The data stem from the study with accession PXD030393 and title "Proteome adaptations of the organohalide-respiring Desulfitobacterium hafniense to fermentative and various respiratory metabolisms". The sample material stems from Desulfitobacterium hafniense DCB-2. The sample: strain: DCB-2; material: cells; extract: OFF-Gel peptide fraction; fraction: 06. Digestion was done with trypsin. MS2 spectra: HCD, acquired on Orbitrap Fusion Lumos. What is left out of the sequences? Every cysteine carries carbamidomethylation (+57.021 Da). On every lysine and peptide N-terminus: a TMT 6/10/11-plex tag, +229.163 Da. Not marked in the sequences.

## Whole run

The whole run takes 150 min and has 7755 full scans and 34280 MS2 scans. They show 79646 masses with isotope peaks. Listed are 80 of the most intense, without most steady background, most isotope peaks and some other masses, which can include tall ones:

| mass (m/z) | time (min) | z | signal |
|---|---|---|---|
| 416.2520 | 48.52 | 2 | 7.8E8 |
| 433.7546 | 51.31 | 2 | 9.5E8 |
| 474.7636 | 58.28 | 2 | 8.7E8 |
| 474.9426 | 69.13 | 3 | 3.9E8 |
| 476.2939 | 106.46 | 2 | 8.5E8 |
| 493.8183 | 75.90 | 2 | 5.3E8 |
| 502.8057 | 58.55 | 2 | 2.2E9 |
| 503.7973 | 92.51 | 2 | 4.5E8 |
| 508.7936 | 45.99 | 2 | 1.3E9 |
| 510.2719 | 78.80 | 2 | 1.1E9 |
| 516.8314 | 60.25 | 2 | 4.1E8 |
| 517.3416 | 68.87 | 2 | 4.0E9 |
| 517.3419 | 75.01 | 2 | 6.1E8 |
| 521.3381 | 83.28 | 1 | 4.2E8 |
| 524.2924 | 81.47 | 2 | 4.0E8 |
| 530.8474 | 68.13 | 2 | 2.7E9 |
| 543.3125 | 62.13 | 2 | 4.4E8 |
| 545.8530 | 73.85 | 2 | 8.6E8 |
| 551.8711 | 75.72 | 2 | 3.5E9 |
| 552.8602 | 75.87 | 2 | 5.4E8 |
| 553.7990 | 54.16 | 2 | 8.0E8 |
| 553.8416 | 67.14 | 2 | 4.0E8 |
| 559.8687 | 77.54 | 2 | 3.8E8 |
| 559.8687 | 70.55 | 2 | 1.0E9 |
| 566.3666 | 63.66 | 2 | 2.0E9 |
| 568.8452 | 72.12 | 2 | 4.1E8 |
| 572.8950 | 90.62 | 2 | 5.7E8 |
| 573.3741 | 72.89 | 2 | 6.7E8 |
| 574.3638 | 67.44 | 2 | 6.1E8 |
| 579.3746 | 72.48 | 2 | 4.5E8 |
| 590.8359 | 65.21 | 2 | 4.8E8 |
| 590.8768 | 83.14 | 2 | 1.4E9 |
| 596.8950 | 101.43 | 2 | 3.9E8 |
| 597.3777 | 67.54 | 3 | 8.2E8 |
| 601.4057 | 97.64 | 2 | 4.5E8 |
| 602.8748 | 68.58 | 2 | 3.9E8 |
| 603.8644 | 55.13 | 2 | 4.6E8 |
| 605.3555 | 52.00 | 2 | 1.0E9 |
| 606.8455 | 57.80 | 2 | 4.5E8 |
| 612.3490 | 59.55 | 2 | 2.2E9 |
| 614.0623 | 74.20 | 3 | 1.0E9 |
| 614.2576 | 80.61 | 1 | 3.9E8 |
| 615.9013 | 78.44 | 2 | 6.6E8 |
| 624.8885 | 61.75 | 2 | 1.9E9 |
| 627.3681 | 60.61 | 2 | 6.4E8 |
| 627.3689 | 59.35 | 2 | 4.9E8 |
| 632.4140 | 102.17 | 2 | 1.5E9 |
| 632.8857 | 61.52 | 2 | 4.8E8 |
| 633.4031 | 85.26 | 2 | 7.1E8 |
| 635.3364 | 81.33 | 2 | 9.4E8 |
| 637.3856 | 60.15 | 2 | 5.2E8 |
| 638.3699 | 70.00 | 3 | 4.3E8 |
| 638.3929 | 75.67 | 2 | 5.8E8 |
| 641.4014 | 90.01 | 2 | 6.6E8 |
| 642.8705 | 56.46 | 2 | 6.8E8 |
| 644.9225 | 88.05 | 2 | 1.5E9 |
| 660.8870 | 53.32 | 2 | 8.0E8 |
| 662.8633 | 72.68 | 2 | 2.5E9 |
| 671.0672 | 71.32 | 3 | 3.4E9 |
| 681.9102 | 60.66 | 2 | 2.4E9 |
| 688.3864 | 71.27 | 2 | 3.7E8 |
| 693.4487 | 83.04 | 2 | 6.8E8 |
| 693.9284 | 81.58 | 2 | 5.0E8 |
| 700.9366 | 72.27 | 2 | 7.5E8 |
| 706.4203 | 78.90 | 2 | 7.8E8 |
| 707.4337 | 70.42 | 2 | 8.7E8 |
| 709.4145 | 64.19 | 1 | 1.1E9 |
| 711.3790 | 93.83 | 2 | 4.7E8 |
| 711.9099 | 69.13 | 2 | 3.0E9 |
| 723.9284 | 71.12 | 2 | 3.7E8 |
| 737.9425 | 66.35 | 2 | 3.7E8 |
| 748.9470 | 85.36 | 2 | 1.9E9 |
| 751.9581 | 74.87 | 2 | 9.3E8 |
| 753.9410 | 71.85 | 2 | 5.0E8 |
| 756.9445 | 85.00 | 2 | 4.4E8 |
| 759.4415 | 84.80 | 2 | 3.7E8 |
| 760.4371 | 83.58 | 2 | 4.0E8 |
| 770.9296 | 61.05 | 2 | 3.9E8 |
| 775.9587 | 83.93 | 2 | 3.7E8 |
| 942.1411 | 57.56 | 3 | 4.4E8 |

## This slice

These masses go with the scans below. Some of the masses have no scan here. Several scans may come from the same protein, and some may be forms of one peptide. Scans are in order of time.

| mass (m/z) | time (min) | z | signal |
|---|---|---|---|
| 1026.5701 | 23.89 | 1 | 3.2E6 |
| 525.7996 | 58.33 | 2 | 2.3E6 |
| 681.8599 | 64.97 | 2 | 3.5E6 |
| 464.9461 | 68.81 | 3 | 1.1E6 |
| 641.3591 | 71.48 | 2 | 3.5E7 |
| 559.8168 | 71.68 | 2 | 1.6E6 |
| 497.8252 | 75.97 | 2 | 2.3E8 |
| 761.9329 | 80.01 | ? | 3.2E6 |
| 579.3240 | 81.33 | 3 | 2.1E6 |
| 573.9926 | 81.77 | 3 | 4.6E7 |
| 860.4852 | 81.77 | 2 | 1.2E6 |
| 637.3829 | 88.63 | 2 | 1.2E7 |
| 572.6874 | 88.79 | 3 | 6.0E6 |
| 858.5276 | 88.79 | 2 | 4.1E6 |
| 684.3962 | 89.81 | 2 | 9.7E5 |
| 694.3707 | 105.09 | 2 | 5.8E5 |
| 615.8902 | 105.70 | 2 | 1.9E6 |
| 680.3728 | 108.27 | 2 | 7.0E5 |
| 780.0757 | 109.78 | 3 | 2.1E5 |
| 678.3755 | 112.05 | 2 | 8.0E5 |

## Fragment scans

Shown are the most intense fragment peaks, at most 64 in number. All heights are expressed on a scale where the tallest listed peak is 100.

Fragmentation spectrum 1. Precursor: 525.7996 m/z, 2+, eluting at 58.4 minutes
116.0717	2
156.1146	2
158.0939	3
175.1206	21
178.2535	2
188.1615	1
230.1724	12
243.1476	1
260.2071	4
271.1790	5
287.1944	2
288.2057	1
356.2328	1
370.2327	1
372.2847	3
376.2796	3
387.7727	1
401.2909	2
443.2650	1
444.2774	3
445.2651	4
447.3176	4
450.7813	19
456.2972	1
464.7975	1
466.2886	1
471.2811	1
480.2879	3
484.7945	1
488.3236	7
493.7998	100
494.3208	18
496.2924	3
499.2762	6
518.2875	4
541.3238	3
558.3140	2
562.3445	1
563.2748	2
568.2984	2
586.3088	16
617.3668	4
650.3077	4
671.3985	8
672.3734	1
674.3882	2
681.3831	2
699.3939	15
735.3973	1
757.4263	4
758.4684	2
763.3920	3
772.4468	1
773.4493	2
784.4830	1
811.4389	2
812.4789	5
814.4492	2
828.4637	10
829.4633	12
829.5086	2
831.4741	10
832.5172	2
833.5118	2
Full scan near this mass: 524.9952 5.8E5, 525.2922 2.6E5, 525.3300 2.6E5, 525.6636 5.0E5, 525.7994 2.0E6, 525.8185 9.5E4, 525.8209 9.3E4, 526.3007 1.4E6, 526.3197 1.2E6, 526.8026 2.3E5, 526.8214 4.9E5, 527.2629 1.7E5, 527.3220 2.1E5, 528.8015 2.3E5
Fragment assignments:
y(1): 175.1206
y(2): 288.2057
y(3): 401.2909
y(4): 488.3236
y(5): 617.3668
b(1): 287.1944
b(3): 563.2748
b(4): 650.3077
b(5): 763.3920
y(1)-NH3: 158.0939
y(2)-NH3: 271.1790
b(2)-CH4SO: 370.2327
b(3)-CH4SO: 499.2762
b(4)-CH4SO: 586.3088
b(5)-CH4SO: 699.3939
b(6)-CH4SO: 812.4789
a(5): 735.3973
parent-CH4SO(2+): 493.7998
whole tag: 230.1724
Matches: {"GM[+15.9949]ESLIR": "weak", "GM[+15.9949]ESIIR": "weak"}
I/L variants: identical fragment masses.

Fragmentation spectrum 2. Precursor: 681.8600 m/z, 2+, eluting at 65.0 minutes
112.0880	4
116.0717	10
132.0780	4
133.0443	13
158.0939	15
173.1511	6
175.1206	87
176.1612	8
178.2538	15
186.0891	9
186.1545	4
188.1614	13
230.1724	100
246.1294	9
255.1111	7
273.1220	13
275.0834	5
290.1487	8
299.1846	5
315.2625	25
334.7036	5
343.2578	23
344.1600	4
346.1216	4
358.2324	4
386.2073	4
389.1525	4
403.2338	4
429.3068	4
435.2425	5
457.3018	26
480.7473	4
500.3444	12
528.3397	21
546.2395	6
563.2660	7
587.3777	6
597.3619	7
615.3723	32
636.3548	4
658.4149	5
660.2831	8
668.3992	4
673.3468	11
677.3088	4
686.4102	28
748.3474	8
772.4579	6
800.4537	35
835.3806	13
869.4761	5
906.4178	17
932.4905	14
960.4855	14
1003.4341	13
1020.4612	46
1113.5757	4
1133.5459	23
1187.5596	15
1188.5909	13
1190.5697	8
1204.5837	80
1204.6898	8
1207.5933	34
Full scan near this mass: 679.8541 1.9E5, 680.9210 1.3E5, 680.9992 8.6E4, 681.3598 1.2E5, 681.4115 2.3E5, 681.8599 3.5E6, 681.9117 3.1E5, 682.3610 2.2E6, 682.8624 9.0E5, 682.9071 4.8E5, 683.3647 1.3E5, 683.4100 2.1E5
Fragment assignments:
y(1): 175.1206
y(2): 290.1487
y(3): 403.2338
y(4): 563.2660
y(5): 677.3088
y(6): 748.3474
y(7): 835.3806
y(8): 906.4178
y(9): 1020.4612
b(1): 343.2578
b(2): 457.3018
b(3): 528.3397
b(4): 615.3723
b(5): 686.4102
b(6): 800.4537
b(7): 960.4855
b(9): 1188.5909
y(1)-NH3: 158.0939
y(2)-NH3: 273.1220
y(3)-NH3: 386.2073
y(4)-NH3: 546.2395
y(5)-NH3: 660.2831
y(9)-NH3: 1003.4341
b(4)-H2O: 597.3619
b(5)-H2O: 668.3992
a(1): 315.2625
a(2): 429.3068
a(3): 500.3444
a(4): 587.3777
a(5): 658.4149
a(6): 772.4579
a(7): 932.4905
parent-NH3(2+): 673.3468
int. NA: 186.0891
int. NC: 275.0834
int. NASA: 344.1600
int. ANC: 346.1216
int. CLD: 389.1525
imm. R-NH3: 112.0880
imm. C(cam): 133.0443
whole tag: 230.1724
Matches: {"LNASANCLDR": "very strong"}

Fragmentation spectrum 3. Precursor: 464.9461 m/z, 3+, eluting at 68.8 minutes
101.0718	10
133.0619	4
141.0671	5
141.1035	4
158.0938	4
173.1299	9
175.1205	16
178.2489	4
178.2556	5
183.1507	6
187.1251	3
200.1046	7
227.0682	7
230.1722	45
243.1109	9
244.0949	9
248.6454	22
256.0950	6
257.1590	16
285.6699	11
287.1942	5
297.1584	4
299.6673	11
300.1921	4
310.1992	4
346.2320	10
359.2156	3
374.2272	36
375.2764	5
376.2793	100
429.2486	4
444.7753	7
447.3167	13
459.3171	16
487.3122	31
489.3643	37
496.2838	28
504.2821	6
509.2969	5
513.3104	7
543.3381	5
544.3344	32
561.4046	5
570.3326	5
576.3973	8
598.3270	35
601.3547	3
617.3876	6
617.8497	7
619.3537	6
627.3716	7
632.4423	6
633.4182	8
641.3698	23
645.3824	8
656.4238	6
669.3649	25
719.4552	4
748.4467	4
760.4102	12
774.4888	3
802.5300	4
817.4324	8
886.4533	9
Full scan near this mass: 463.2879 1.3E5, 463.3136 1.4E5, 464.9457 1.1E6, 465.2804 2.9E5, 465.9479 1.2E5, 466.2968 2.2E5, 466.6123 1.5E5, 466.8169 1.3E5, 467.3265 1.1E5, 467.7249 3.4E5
Fragment assignments:
y(1): 376.2793
y(2): 489.3643
y(3): 576.3973
y(4): 633.4182
y(5): 748.4467
b(1): 287.1942
b(2): 374.2272
b(3): 487.3122
b(4): 544.3344
b(5): 645.3824
b(6): 760.4102
b(7): 817.4324
b(5)-H2O: 627.3716
b(8)-H2O: 886.4533
a(2): 346.2320
a(3): 459.3171
a(5): 617.3876
whole tag: 230.1722
Matches: {"GSIGTDGSLK": "very strong"}

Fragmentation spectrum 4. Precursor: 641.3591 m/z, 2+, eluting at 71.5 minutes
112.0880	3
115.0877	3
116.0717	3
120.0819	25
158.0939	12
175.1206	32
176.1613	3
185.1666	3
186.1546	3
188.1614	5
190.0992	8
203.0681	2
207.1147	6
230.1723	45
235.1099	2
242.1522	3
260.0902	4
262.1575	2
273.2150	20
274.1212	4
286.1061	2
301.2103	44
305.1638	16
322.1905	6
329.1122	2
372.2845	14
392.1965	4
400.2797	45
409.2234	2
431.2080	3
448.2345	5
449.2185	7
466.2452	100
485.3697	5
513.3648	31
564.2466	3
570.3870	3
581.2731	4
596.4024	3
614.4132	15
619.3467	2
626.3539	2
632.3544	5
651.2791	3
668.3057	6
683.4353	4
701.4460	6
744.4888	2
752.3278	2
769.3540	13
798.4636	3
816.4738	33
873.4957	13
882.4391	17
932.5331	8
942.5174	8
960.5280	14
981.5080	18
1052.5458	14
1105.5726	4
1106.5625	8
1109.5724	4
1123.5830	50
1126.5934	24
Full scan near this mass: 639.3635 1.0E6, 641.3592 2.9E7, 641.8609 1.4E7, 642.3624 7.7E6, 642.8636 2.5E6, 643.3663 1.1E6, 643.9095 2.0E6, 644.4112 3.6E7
Fragment assignments:
y(1): 175.1206
y(2): 322.1905
y(3): 409.2234
y(4): 466.2452
y(5): 581.2731
y(6): 668.3057
y(7): 769.3540
y(8): 882.4391
y(9): 981.5080
b(1): 301.2103
b(2): 400.2797
b(3): 513.3648
b(4): 614.4132
b(5): 701.4460
b(6): 816.4738
b(7): 873.4957
b(8): 960.5280
y(1)-NH3: 158.0939
y(2)-NH3: 305.1638
y(3)-NH3: 392.1965
y(4)-H2O: 448.2345
y(4)-NH3: 449.2185
y(5)-NH3: 564.2466
y(6)-NH3: 651.2791
y(7)-NH3: 752.3278
b(4)-H2O: 596.4024
b(5)-H2O: 683.4353
b(6)-H2O: 798.4636
b(8)-H2O: 942.5174
a(1): 273.2150
a(2): 372.2845
a(3): 485.3697
a(8): 932.5331
parent-H2O(2+): 632.3544
int. SD: 203.0681
int. SF-CO: 207.1147
int. SF: 235.1099
int. SDG: 260.0902
imm. R-NH3: 112.0880
imm. F: 120.0819
whole tag: 230.1723
Matches: {"AVITSDGSFR": "very strong"}

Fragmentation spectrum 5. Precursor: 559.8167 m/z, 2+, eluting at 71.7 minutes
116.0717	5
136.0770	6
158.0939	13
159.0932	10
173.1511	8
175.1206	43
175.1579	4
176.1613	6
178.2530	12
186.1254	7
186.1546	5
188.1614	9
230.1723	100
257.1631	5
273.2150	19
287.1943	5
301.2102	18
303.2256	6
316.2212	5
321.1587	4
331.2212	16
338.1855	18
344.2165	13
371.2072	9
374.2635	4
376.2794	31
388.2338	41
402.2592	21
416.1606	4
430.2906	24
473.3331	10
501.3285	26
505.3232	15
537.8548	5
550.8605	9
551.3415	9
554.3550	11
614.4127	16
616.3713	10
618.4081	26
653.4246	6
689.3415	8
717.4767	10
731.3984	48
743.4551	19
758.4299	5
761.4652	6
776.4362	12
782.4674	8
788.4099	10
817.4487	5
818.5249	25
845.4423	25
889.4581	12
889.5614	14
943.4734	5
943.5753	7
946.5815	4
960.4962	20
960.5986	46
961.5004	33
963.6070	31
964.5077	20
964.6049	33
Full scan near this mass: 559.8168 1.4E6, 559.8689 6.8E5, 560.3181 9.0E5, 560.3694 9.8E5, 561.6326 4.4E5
Fragment assignments:
y(1): 175.1206
y(3): 388.2338
y(5): 689.3415
y(6): 788.4099
b(1): 331.2212
b(2): 430.2906
b(3): 616.3713
b(4): 731.3984
b(5): 845.4423
y(1)-NH3: 158.0939
y(2)-NH3: 257.1631
y(3)-NH3: 371.2072
a(1): 303.2256
a(5): 817.4487
int. WDN: 416.1606
imm. W: 159.0932
whole tag: 230.1723
Matches: {"TVWDNVR": "very strong"}
Probable co-eluting peptide: NPLVEYR/2 at m/z 560.33, with y(2) 338.1855, b(3) 554.3550, b(4) 653.4246, y(6) 776.4362, b(5) 782.4674

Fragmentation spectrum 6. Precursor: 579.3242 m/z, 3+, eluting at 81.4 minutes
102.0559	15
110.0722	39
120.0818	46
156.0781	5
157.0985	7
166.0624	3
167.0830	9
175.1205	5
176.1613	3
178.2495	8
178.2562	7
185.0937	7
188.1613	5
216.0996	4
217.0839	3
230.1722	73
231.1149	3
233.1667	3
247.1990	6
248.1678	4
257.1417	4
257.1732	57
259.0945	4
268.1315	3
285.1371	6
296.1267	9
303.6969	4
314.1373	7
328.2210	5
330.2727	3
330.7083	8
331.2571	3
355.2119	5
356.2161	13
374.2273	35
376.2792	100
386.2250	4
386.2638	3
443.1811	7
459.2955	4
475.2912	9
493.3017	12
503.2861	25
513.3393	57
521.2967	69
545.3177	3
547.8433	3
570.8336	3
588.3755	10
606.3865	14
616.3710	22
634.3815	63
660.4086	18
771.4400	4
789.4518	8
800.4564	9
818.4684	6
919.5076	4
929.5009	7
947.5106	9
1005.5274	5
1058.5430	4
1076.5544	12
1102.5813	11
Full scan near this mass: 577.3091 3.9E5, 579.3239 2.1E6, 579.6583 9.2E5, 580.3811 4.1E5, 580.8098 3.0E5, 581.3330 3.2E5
Fragment assignments: none made
Matches: unassigned

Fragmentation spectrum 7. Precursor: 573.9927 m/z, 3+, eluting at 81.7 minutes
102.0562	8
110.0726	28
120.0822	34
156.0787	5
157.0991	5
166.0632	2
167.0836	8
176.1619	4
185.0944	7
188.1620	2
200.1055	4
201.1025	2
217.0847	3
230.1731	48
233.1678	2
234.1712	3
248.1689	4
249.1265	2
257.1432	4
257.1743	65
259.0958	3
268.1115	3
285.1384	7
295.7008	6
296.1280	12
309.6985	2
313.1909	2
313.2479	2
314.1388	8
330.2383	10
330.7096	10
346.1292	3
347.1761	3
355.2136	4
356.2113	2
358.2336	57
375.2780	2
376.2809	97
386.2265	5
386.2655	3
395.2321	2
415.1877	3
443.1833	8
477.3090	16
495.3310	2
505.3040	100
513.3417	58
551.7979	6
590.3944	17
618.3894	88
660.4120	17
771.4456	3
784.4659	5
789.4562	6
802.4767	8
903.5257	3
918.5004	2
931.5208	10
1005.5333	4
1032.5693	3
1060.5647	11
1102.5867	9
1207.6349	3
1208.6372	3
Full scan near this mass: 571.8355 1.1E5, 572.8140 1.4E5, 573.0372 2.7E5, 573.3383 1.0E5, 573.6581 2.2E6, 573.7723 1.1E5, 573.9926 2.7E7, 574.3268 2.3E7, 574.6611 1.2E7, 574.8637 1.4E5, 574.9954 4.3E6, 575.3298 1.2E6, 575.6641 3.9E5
Fragment assignments:
y(1): 376.2809
y(2): 513.3417
y(2)(2+): 257.1743
y(3): 660.4120
y(3)(2+): 330.7096
y(4): 789.4562
y(4)(2+): 395.2321
y(5): 918.5004
y(6): 1005.5333
y(7): 1102.5867
y(7)(2+): 551.7979
b(1): 358.2336
b(2): 505.3040
b(3): 618.3894
b(5): 802.4767
b(6): 931.5208
b(7): 1060.5647
b(8): 1207.6349
y(2)-H2O: 495.3310
y(4)-H2O: 771.4456
y(4)-H2O(2+): 386.2265
b(5)-H2O: 784.4659
a(1): 330.2383
a(2): 477.3090
a(3): 590.3944
a(6): 903.5257
a(7): 1032.5693
int. PS-CO: 157.0991
int. PS-H2O: 167.0836
int. PS: 185.0944
int. SE: 217.0847
int. FH-CO: 257.1432
int. EE: 259.0958
int. FH: 285.1384
int. PSE-H2O: 296.1280
int. PSE: 314.1388
int. SEE: 346.1292
int. PSEE: 443.1833
imm. E: 102.0562
imm. H: 110.0726
imm. F: 120.0822
whole tag: 230.1731
b(8) isotope: 1208.6372
Matches: {"QFIPSEEFHK": "very strong"}

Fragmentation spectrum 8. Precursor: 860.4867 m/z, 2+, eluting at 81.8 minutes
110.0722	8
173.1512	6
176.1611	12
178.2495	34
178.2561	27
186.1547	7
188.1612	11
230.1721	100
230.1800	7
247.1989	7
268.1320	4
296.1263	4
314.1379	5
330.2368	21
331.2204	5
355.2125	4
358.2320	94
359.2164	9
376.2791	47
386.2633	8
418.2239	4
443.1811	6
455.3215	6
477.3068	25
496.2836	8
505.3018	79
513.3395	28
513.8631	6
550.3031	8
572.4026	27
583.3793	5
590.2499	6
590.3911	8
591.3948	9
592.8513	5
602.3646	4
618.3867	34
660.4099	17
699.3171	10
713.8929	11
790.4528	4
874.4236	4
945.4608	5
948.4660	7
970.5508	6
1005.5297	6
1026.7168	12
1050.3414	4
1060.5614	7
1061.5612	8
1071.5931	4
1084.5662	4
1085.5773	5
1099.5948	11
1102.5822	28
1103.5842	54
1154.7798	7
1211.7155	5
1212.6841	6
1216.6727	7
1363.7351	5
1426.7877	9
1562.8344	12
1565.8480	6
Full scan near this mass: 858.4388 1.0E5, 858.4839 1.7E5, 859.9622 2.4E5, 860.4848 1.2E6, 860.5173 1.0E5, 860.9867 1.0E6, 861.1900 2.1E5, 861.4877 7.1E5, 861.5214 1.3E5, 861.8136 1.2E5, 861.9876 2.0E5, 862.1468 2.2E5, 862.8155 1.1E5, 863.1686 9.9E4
Same neutral mass as scan 7, at another charge and at about the same time. Shared peaks include scan 7's b(2), b(3), b(7), y(1), y(2), y(3), y(6) and y(7).
Fragment assignments:
y(1): 376.2791
y(2): 513.3395
y(3): 660.4099
y(6): 1005.5297
y(7): 1102.5822
b(1): 358.2320
b(2): 505.3018
b(3): 618.3867
b(7): 1060.5614
y(7)-H2O: 1084.5662
a(1): 330.2368
a(2): 477.3068
a(3): 590.3911
int. PSE-H2O: 296.1263
int. PSE: 314.1379
int. PSEE: 443.1811
int. PSEEF: 590.2499
imm. H: 110.0722
whole tag: 230.1721
b(7) isotope: 1061.5612
y(7)-H2O isotope: 1085.5773
Matches: {"QFIPSEEFHK": "very strong"}

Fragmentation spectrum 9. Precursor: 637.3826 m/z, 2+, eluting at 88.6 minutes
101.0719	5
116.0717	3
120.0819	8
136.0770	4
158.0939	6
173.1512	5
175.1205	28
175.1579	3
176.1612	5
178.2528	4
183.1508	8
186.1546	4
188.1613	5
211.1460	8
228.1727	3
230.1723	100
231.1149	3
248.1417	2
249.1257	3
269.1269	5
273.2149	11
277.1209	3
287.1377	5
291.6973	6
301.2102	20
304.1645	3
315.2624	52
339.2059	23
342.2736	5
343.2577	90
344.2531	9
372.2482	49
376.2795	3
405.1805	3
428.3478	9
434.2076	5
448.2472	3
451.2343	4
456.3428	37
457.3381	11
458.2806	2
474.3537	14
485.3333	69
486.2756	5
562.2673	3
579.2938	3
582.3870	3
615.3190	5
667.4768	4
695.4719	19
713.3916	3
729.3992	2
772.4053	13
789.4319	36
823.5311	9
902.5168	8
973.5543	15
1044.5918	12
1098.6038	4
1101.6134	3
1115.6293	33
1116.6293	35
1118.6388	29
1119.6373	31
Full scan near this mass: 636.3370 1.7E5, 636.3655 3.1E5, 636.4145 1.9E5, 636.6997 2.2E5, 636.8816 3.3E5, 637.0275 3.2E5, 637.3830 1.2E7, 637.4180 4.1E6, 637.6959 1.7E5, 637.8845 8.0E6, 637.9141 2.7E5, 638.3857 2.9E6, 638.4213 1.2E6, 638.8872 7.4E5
Fragment assignments:
y(1): 175.1205
y(2): 304.1645
y(3): 451.2343
y(4): 579.2938
y(6): 789.4319
y(7): 902.5168
y(8): 973.5543
b(1): 301.2102
b(2): 372.2482
b(3): 485.3333
b(4): 582.3870
b(5): 695.4719
b(6): 823.5311
y(1)-NH3: 158.0939
y(2)-NH3: 287.1377
y(3)-NH3: 434.2076
y(4)-NH3: 562.2673
y(6)-NH3: 772.4053
a(1): 273.2149
a(2): 344.2531
a(3): 457.3381
a(5): 667.4768
int. PLQ: 339.2059
int. QFE: 405.1805
int. PLQF: 486.2756
int. PLQFE: 615.3190
imm. Q: 101.0719
imm. F: 120.0819
whole tag: 230.1723
Matches: {"AAIPLQFER": "very strong"}

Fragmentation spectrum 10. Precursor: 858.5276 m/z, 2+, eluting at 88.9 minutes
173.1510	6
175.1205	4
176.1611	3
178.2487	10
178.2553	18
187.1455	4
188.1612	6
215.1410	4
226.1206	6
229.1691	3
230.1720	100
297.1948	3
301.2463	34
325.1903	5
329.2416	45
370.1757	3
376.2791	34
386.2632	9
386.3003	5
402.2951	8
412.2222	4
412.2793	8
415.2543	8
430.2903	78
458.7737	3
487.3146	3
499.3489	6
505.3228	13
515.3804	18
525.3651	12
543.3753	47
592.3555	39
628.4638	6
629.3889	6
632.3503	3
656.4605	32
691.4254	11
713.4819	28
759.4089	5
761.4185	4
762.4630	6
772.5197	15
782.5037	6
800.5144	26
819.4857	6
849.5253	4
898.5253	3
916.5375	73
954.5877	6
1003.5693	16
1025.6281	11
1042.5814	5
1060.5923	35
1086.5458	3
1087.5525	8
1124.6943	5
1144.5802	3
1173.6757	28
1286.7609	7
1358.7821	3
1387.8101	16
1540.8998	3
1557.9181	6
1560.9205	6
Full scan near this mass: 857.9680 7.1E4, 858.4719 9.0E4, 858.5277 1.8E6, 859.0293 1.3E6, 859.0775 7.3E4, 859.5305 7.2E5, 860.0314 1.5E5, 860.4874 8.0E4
Fragment assignments:
y(1): 376.2791
y(2): 505.3228
y(3): 592.3555
y(4): 691.4254
y(5): 762.4630
y(6): 819.4857
y(7): 916.5375
y(7)(2+): 458.7737
y(8): 1003.5693
y(9): 1060.5923
y(10): 1173.6757
y(11): 1286.7609
y(12): 1387.8101
b(1): 329.2416
b(2): 430.2903
b(3): 543.3753
b(4): 656.4605
b(5): 713.4819
b(6): 800.5144
b(8): 954.5877
b(9): 1025.6281
b(10): 1124.6943
y(2)-H2O: 487.3146
y(7)-H2O: 898.5253
y(9)-H2O: 1042.5814
b(2)-H2O: 412.2793
b(3)-H2O: 525.3651
b(6)-H2O: 782.5037
a(1): 301.2463
a(2): 402.2951
a(3): 515.3804
a(4): 628.4638
a(6): 772.5197
parent-H2O(2+): 849.5253
int. TI-CO: 187.1455
int. TI: 215.1410
int. PGA: 226.1206
int. PGAV: 325.1903
int. PGAVS: 412.2222
whole tag: 230.1720
Matches: {"VTILGSPGAVSEK": "very strong"}

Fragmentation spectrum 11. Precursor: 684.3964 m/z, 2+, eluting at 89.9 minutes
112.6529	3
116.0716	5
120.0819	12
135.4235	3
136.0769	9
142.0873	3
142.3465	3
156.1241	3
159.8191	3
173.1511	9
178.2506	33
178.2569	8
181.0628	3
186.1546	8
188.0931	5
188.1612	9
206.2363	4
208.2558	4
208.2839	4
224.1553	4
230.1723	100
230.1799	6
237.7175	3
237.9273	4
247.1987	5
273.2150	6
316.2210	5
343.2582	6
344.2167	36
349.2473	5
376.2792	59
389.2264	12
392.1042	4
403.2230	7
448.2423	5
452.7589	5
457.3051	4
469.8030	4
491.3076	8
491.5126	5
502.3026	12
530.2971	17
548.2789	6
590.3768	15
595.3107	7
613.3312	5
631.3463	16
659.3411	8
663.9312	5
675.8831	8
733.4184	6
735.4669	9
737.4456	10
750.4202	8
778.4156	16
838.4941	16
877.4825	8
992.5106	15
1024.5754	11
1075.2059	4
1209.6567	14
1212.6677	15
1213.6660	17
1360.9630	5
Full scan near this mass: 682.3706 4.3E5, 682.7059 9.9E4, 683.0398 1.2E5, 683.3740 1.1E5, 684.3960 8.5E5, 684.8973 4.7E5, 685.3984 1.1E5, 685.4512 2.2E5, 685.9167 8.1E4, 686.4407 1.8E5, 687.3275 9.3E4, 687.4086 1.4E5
Fragment assignments:
y(1): 376.2792
y(2): 491.3076
y(3): 590.3768
y(4): 737.4456
y(5): 838.4941
y(6): 1024.5754
b(1): 344.2167
b(2): 530.2971
b(3): 631.3463
b(4): 778.4156
b(5): 877.4825
b(6): 992.5106
b(3)-H2O: 613.3312
a(1): 316.2210
a(2): 502.3026
a(4): 750.4202
parent-NH3(2+): 675.8831
imm. F: 120.0819
whole tag: 230.1723
Matches: {"NWTFVDK": "very strong"}

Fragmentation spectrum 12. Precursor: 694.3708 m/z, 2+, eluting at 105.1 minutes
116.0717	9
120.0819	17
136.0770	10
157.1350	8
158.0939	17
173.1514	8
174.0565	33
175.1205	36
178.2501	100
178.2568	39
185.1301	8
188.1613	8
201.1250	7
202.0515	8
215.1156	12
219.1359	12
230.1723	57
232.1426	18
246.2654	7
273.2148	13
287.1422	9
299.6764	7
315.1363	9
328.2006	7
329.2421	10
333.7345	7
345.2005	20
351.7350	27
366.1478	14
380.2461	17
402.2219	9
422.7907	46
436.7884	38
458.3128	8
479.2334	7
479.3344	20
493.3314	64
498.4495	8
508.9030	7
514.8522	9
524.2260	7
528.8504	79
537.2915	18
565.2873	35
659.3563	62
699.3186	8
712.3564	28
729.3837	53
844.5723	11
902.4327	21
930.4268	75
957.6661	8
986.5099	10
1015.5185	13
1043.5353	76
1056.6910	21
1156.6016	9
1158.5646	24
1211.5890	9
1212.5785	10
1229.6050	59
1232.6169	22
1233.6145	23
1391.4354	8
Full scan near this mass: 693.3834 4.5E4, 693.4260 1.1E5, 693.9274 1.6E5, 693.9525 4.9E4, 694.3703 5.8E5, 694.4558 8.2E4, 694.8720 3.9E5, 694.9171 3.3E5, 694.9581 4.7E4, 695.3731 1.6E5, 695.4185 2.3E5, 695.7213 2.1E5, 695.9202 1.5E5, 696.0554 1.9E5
Fragment assignments:
y(1): 175.1205
y(2): 232.1426
y(4): 458.3128
y(7): 986.5099
y(8): 1043.5353
b(1): 345.2005
b(2): 402.2219
b(3): 565.2873
b(4): 712.3564
b(5): 930.4268
b(7): 1156.6016
y(1)-NH3: 158.0939
y(2)-NH3: 215.1156
y(3)-NH3: 328.2006
y(5)-NH3: 659.3563
a(3): 537.2915
a(5): 902.4327
int. FW[+31.9898]I: 479.2334
imm. F: 120.0819
imm. Y: 136.0770
whole tag: 230.1723
Matches: {"DGYFW[+31.9898]ILGR": "strong"}

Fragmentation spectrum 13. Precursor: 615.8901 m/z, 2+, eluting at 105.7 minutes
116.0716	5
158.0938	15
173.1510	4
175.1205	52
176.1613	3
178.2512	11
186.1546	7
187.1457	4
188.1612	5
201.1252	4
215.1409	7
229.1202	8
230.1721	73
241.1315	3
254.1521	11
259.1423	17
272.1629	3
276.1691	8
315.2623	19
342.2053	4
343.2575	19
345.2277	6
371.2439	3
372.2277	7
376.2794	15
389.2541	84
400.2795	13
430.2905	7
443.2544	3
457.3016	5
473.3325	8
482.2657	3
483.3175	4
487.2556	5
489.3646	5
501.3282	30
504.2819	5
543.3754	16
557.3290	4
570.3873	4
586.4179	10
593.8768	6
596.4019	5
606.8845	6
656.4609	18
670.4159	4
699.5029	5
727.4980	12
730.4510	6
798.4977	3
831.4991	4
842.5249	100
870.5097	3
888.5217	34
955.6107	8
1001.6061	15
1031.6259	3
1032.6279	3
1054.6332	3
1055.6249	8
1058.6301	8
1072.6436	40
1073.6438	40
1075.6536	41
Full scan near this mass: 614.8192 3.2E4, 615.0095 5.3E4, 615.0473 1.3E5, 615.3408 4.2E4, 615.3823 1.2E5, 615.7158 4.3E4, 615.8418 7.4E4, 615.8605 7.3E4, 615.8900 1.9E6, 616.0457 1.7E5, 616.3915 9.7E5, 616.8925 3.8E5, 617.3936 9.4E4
Fragment assignments:
y(1): 175.1205
y(2): 276.1691
y(3): 389.2541
y(4): 504.2819
y(6): 730.4510
y(7): 831.4991
y(8): 888.5217
b(1): 343.2575
b(2): 400.2795
b(3): 501.3282
b(5): 727.4980
b(6): 842.5249
b(7): 955.6107
y(1)-NH3: 158.0938
y(2)-NH3: 259.1423
y(3)-H2O: 371.2439
y(3)-NH3: 372.2277
y(4)-NH3: 487.2556
y(8)-H2O: 870.5097
b(3)-H2O: 483.3175
b(4)-H2O: 596.4019
a(1): 315.2623
a(3): 473.3325
a(5): 699.5029
parent-H2O(2+): 606.8845
int. TL-CO: 187.1457
int. ID-CO: 201.1252
int. TL: 215.1409
int. ID: 229.1202
int. GTL-H2O: 254.1521
int. GTL: 272.1629
int. LID: 342.2053
int. TLID: 443.2544
whole tag: 230.1721
Matches: {"LGTLIDLTR": "very strong"}

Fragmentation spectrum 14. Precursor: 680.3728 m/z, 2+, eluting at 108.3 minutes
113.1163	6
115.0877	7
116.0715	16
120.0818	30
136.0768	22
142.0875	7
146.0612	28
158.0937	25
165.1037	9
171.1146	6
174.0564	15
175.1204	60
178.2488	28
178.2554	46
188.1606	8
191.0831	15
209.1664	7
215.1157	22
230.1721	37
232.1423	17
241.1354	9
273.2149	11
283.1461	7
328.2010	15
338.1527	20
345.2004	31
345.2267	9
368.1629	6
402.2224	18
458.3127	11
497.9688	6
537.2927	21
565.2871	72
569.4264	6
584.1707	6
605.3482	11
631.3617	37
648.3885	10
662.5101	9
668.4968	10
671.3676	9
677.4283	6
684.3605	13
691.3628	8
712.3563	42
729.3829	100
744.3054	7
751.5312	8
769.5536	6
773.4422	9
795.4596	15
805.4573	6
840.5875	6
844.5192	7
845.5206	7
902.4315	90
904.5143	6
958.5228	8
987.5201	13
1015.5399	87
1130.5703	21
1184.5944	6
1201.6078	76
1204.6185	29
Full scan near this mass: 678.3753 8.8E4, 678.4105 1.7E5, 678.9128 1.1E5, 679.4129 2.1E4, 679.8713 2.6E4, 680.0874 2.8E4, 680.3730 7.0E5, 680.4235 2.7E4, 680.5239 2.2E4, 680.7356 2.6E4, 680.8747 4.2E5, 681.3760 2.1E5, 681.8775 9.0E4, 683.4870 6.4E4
Compared with scan 12, this peptide measures about 28.00 Da lighter. Shared peaks include scan 12's b(1), b(2), b(3), b(4), y(1), y(2) and y(4). Shifted by that mass: scan 12's b(5) to 902.4315, y(7) to 958.5228, y(8) to 1015.5399.
Fragment assignments:
y(1): 175.1204
y(2): 232.1423
y(3): 345.2267
y(4): 458.3127
y(5): 648.3885
y(6): 795.4596
y(7): 958.5228
y(8): 1015.5399
b(1): 345.2004
b(2): 402.2224
b(3): 565.2871
b(4): 712.3563
b(5): 902.4315
y(1)-NH3: 158.0937
y(2)-NH3: 215.1157
y(3)-NH3: 328.2010
y(5)-NH3: 631.3617
a(3): 537.2927
a(4): 684.3605
parent-H2O(2+): 671.3676
int. LG: 171.1146
int. FW[+3.9949]: 338.1527
int. GYF: 368.1629
imm. F: 120.0818
imm. Y: 136.0768
whole tag: 230.1721
Matches: {"DGYFW[+3.9949]ILGR": "strong"}

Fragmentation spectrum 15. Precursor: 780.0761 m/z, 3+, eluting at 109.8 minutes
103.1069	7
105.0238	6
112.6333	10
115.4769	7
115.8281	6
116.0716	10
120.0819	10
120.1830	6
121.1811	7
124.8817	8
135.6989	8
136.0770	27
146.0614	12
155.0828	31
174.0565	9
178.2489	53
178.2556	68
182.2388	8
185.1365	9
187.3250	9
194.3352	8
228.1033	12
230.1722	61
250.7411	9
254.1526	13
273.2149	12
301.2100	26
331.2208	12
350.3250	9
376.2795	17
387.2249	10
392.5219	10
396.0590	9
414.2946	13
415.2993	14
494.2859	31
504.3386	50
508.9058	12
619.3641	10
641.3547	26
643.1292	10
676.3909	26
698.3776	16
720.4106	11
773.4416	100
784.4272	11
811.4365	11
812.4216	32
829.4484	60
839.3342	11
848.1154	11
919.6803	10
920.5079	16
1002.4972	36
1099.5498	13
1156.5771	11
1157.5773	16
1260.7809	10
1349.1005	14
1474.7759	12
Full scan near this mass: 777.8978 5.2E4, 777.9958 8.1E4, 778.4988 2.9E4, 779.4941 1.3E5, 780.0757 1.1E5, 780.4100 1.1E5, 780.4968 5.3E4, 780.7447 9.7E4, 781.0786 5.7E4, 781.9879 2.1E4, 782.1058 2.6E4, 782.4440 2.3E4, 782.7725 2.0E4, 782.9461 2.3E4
Fragment assignments:
y(1): 376.2795
y(3): 504.3386
y(4): 619.3641
y(5): 676.3909
y(6): 773.4416
y(6)(2+): 387.2249
y(7): 920.5079
b(1): 331.2208
b(2): 494.2859
b(3): 641.3547
b(4): 698.3776
b(5): 812.4216
b(6): 1002.4972
b(7): 1099.5498
b(8): 1156.5771
a(5): 784.4272
int. PGV: 254.1526
imm. F: 120.0819
imm. Y: 136.0770
whole tag: 230.1722
Matches: {"TYFGNW[+3.9949]PGVYFPGDGAK": "strong"}

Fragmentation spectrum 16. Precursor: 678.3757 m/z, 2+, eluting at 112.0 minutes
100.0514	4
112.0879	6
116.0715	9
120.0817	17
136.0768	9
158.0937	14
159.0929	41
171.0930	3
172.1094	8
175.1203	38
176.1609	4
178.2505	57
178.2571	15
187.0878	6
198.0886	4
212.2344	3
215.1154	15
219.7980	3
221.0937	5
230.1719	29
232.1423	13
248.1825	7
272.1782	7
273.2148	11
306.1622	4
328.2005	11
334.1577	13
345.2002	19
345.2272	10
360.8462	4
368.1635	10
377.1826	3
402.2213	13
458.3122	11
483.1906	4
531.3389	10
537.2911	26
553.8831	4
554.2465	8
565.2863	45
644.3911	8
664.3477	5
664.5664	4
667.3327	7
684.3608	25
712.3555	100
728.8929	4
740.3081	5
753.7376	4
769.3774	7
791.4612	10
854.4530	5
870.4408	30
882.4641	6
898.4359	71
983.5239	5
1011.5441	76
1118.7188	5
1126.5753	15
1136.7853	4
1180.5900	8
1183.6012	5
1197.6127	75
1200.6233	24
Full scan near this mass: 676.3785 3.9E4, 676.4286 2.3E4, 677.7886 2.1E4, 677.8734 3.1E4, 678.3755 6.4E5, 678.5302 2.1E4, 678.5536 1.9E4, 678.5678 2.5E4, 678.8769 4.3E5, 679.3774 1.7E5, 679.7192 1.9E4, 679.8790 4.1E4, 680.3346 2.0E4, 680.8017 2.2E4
Against scan 14, the neutral mass is about 3.99 Da lighter. Recurring here: that scan's b(1), b(2), b(3), b(4), y(1), y(2), y(3) and y(4). Shifted by that mass: that scan's b(5) to 898.4359, y(5) to 644.3911, y(6) to 791.4612, y(8) to 1011.5441.
Fragment assignments:
y(1): 175.1203
y(2): 232.1423
y(3): 345.2272
y(4): 458.3122
y(5): 644.3911
y(6): 791.4612
y(8): 1011.5441
b(1): 345.2002
b(2): 402.2213
b(3): 565.2863
b(4): 712.3555
b(5): 898.4359
y(1)-NH3: 158.0937
y(2)-NH3: 215.1154
y(3)-NH3: 328.2005
a(3): 537.2911
a(4): 684.3608
a(5): 870.4408
int. GY: 221.0937
int. FW-CO: 306.1622
int. FW: 334.1577
int. GYF: 368.1635
int. GYFW: 554.2465
imm. R-NH3: 112.0879
imm. F: 120.0817
imm. Y: 136.0768
imm. W: 159.0929
whole tag: 230.1719
Matches: {"DGYFWILGR": "very strong"}

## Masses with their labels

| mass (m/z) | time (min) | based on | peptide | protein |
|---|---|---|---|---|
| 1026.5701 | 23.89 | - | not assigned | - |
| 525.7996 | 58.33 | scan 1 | GM[+15.9949]ESLIR (I or L uncertain) | Glycoside hydrolase family 18 (B8FWJ2) |
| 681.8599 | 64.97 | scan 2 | LNASANCLDR | acsA |
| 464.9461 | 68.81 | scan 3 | GSIGTDGSLK | Glycoside hydrolase family 18 (B8FWJ2) |
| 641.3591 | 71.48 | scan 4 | AVITSDGSFR | acsA |
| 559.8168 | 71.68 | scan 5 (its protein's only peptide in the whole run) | TVWDNVR | ABC transporter related (B8FW71) (rests on one peptide) |
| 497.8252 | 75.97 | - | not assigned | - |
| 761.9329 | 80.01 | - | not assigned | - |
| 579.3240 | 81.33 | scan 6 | not assigned | - |
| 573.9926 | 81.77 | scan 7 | QFIPSEEFHK | acsA |
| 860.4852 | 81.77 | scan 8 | QFIPSEEFHK | acsA |
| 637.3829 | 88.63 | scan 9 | AAIPLQFER | floA |
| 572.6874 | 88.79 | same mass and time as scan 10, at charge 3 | VTILGSPGAVSEK | Glycoside hydrolase family 18 (B8FWJ2) |
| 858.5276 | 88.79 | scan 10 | VTILGSPGAVSEK | Glycoside hydrolase family 18 (B8FWJ2) |
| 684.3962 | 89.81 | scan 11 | NWTFVDK | 4Fe-4S ferredoxin iron-sulfur binding domain-containing protein (B8FVJ7) |
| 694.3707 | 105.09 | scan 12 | DGYFW[+31.9898]ILGR | acsA |
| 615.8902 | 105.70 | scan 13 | LGTLIDLTR | 4Fe-4S ferredoxin iron-sulfur binding domain-containing protein (B8FVJ7) |
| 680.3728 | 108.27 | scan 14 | DGYFW[+3.9949]ILGR | acsA |
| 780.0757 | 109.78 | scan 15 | TYFGNW[+3.9949]PGVYFPGDGAK | acsA |
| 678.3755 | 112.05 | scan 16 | DGYFWILGR | acsA |

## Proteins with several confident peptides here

- Scans 1, 3 and 10: 3 peptides of Glycoside hydrolase family 18 (Dhaf_4489, B8FWJ2). These scans cover residues 118-130, 330-336 and 382-391 of its 688 residues.
- Scans 2, 4, 7, 8, 12, 14, 15 and 16: 5 peptides of Acetyl-coenzyme A synthetase (acsA, B8FTY5). These scans cover residues 15-24, 75-84, 182-191, 485-501 and 505-513 of its 643 residues.
- Scans 11 and 13: 2 peptides of 4Fe-4S ferredoxin iron-sulfur binding domain-containing protein (Dhaf_4394, B8FVJ7). These scans cover residues 42-50 and 107-113 of its 356 residues.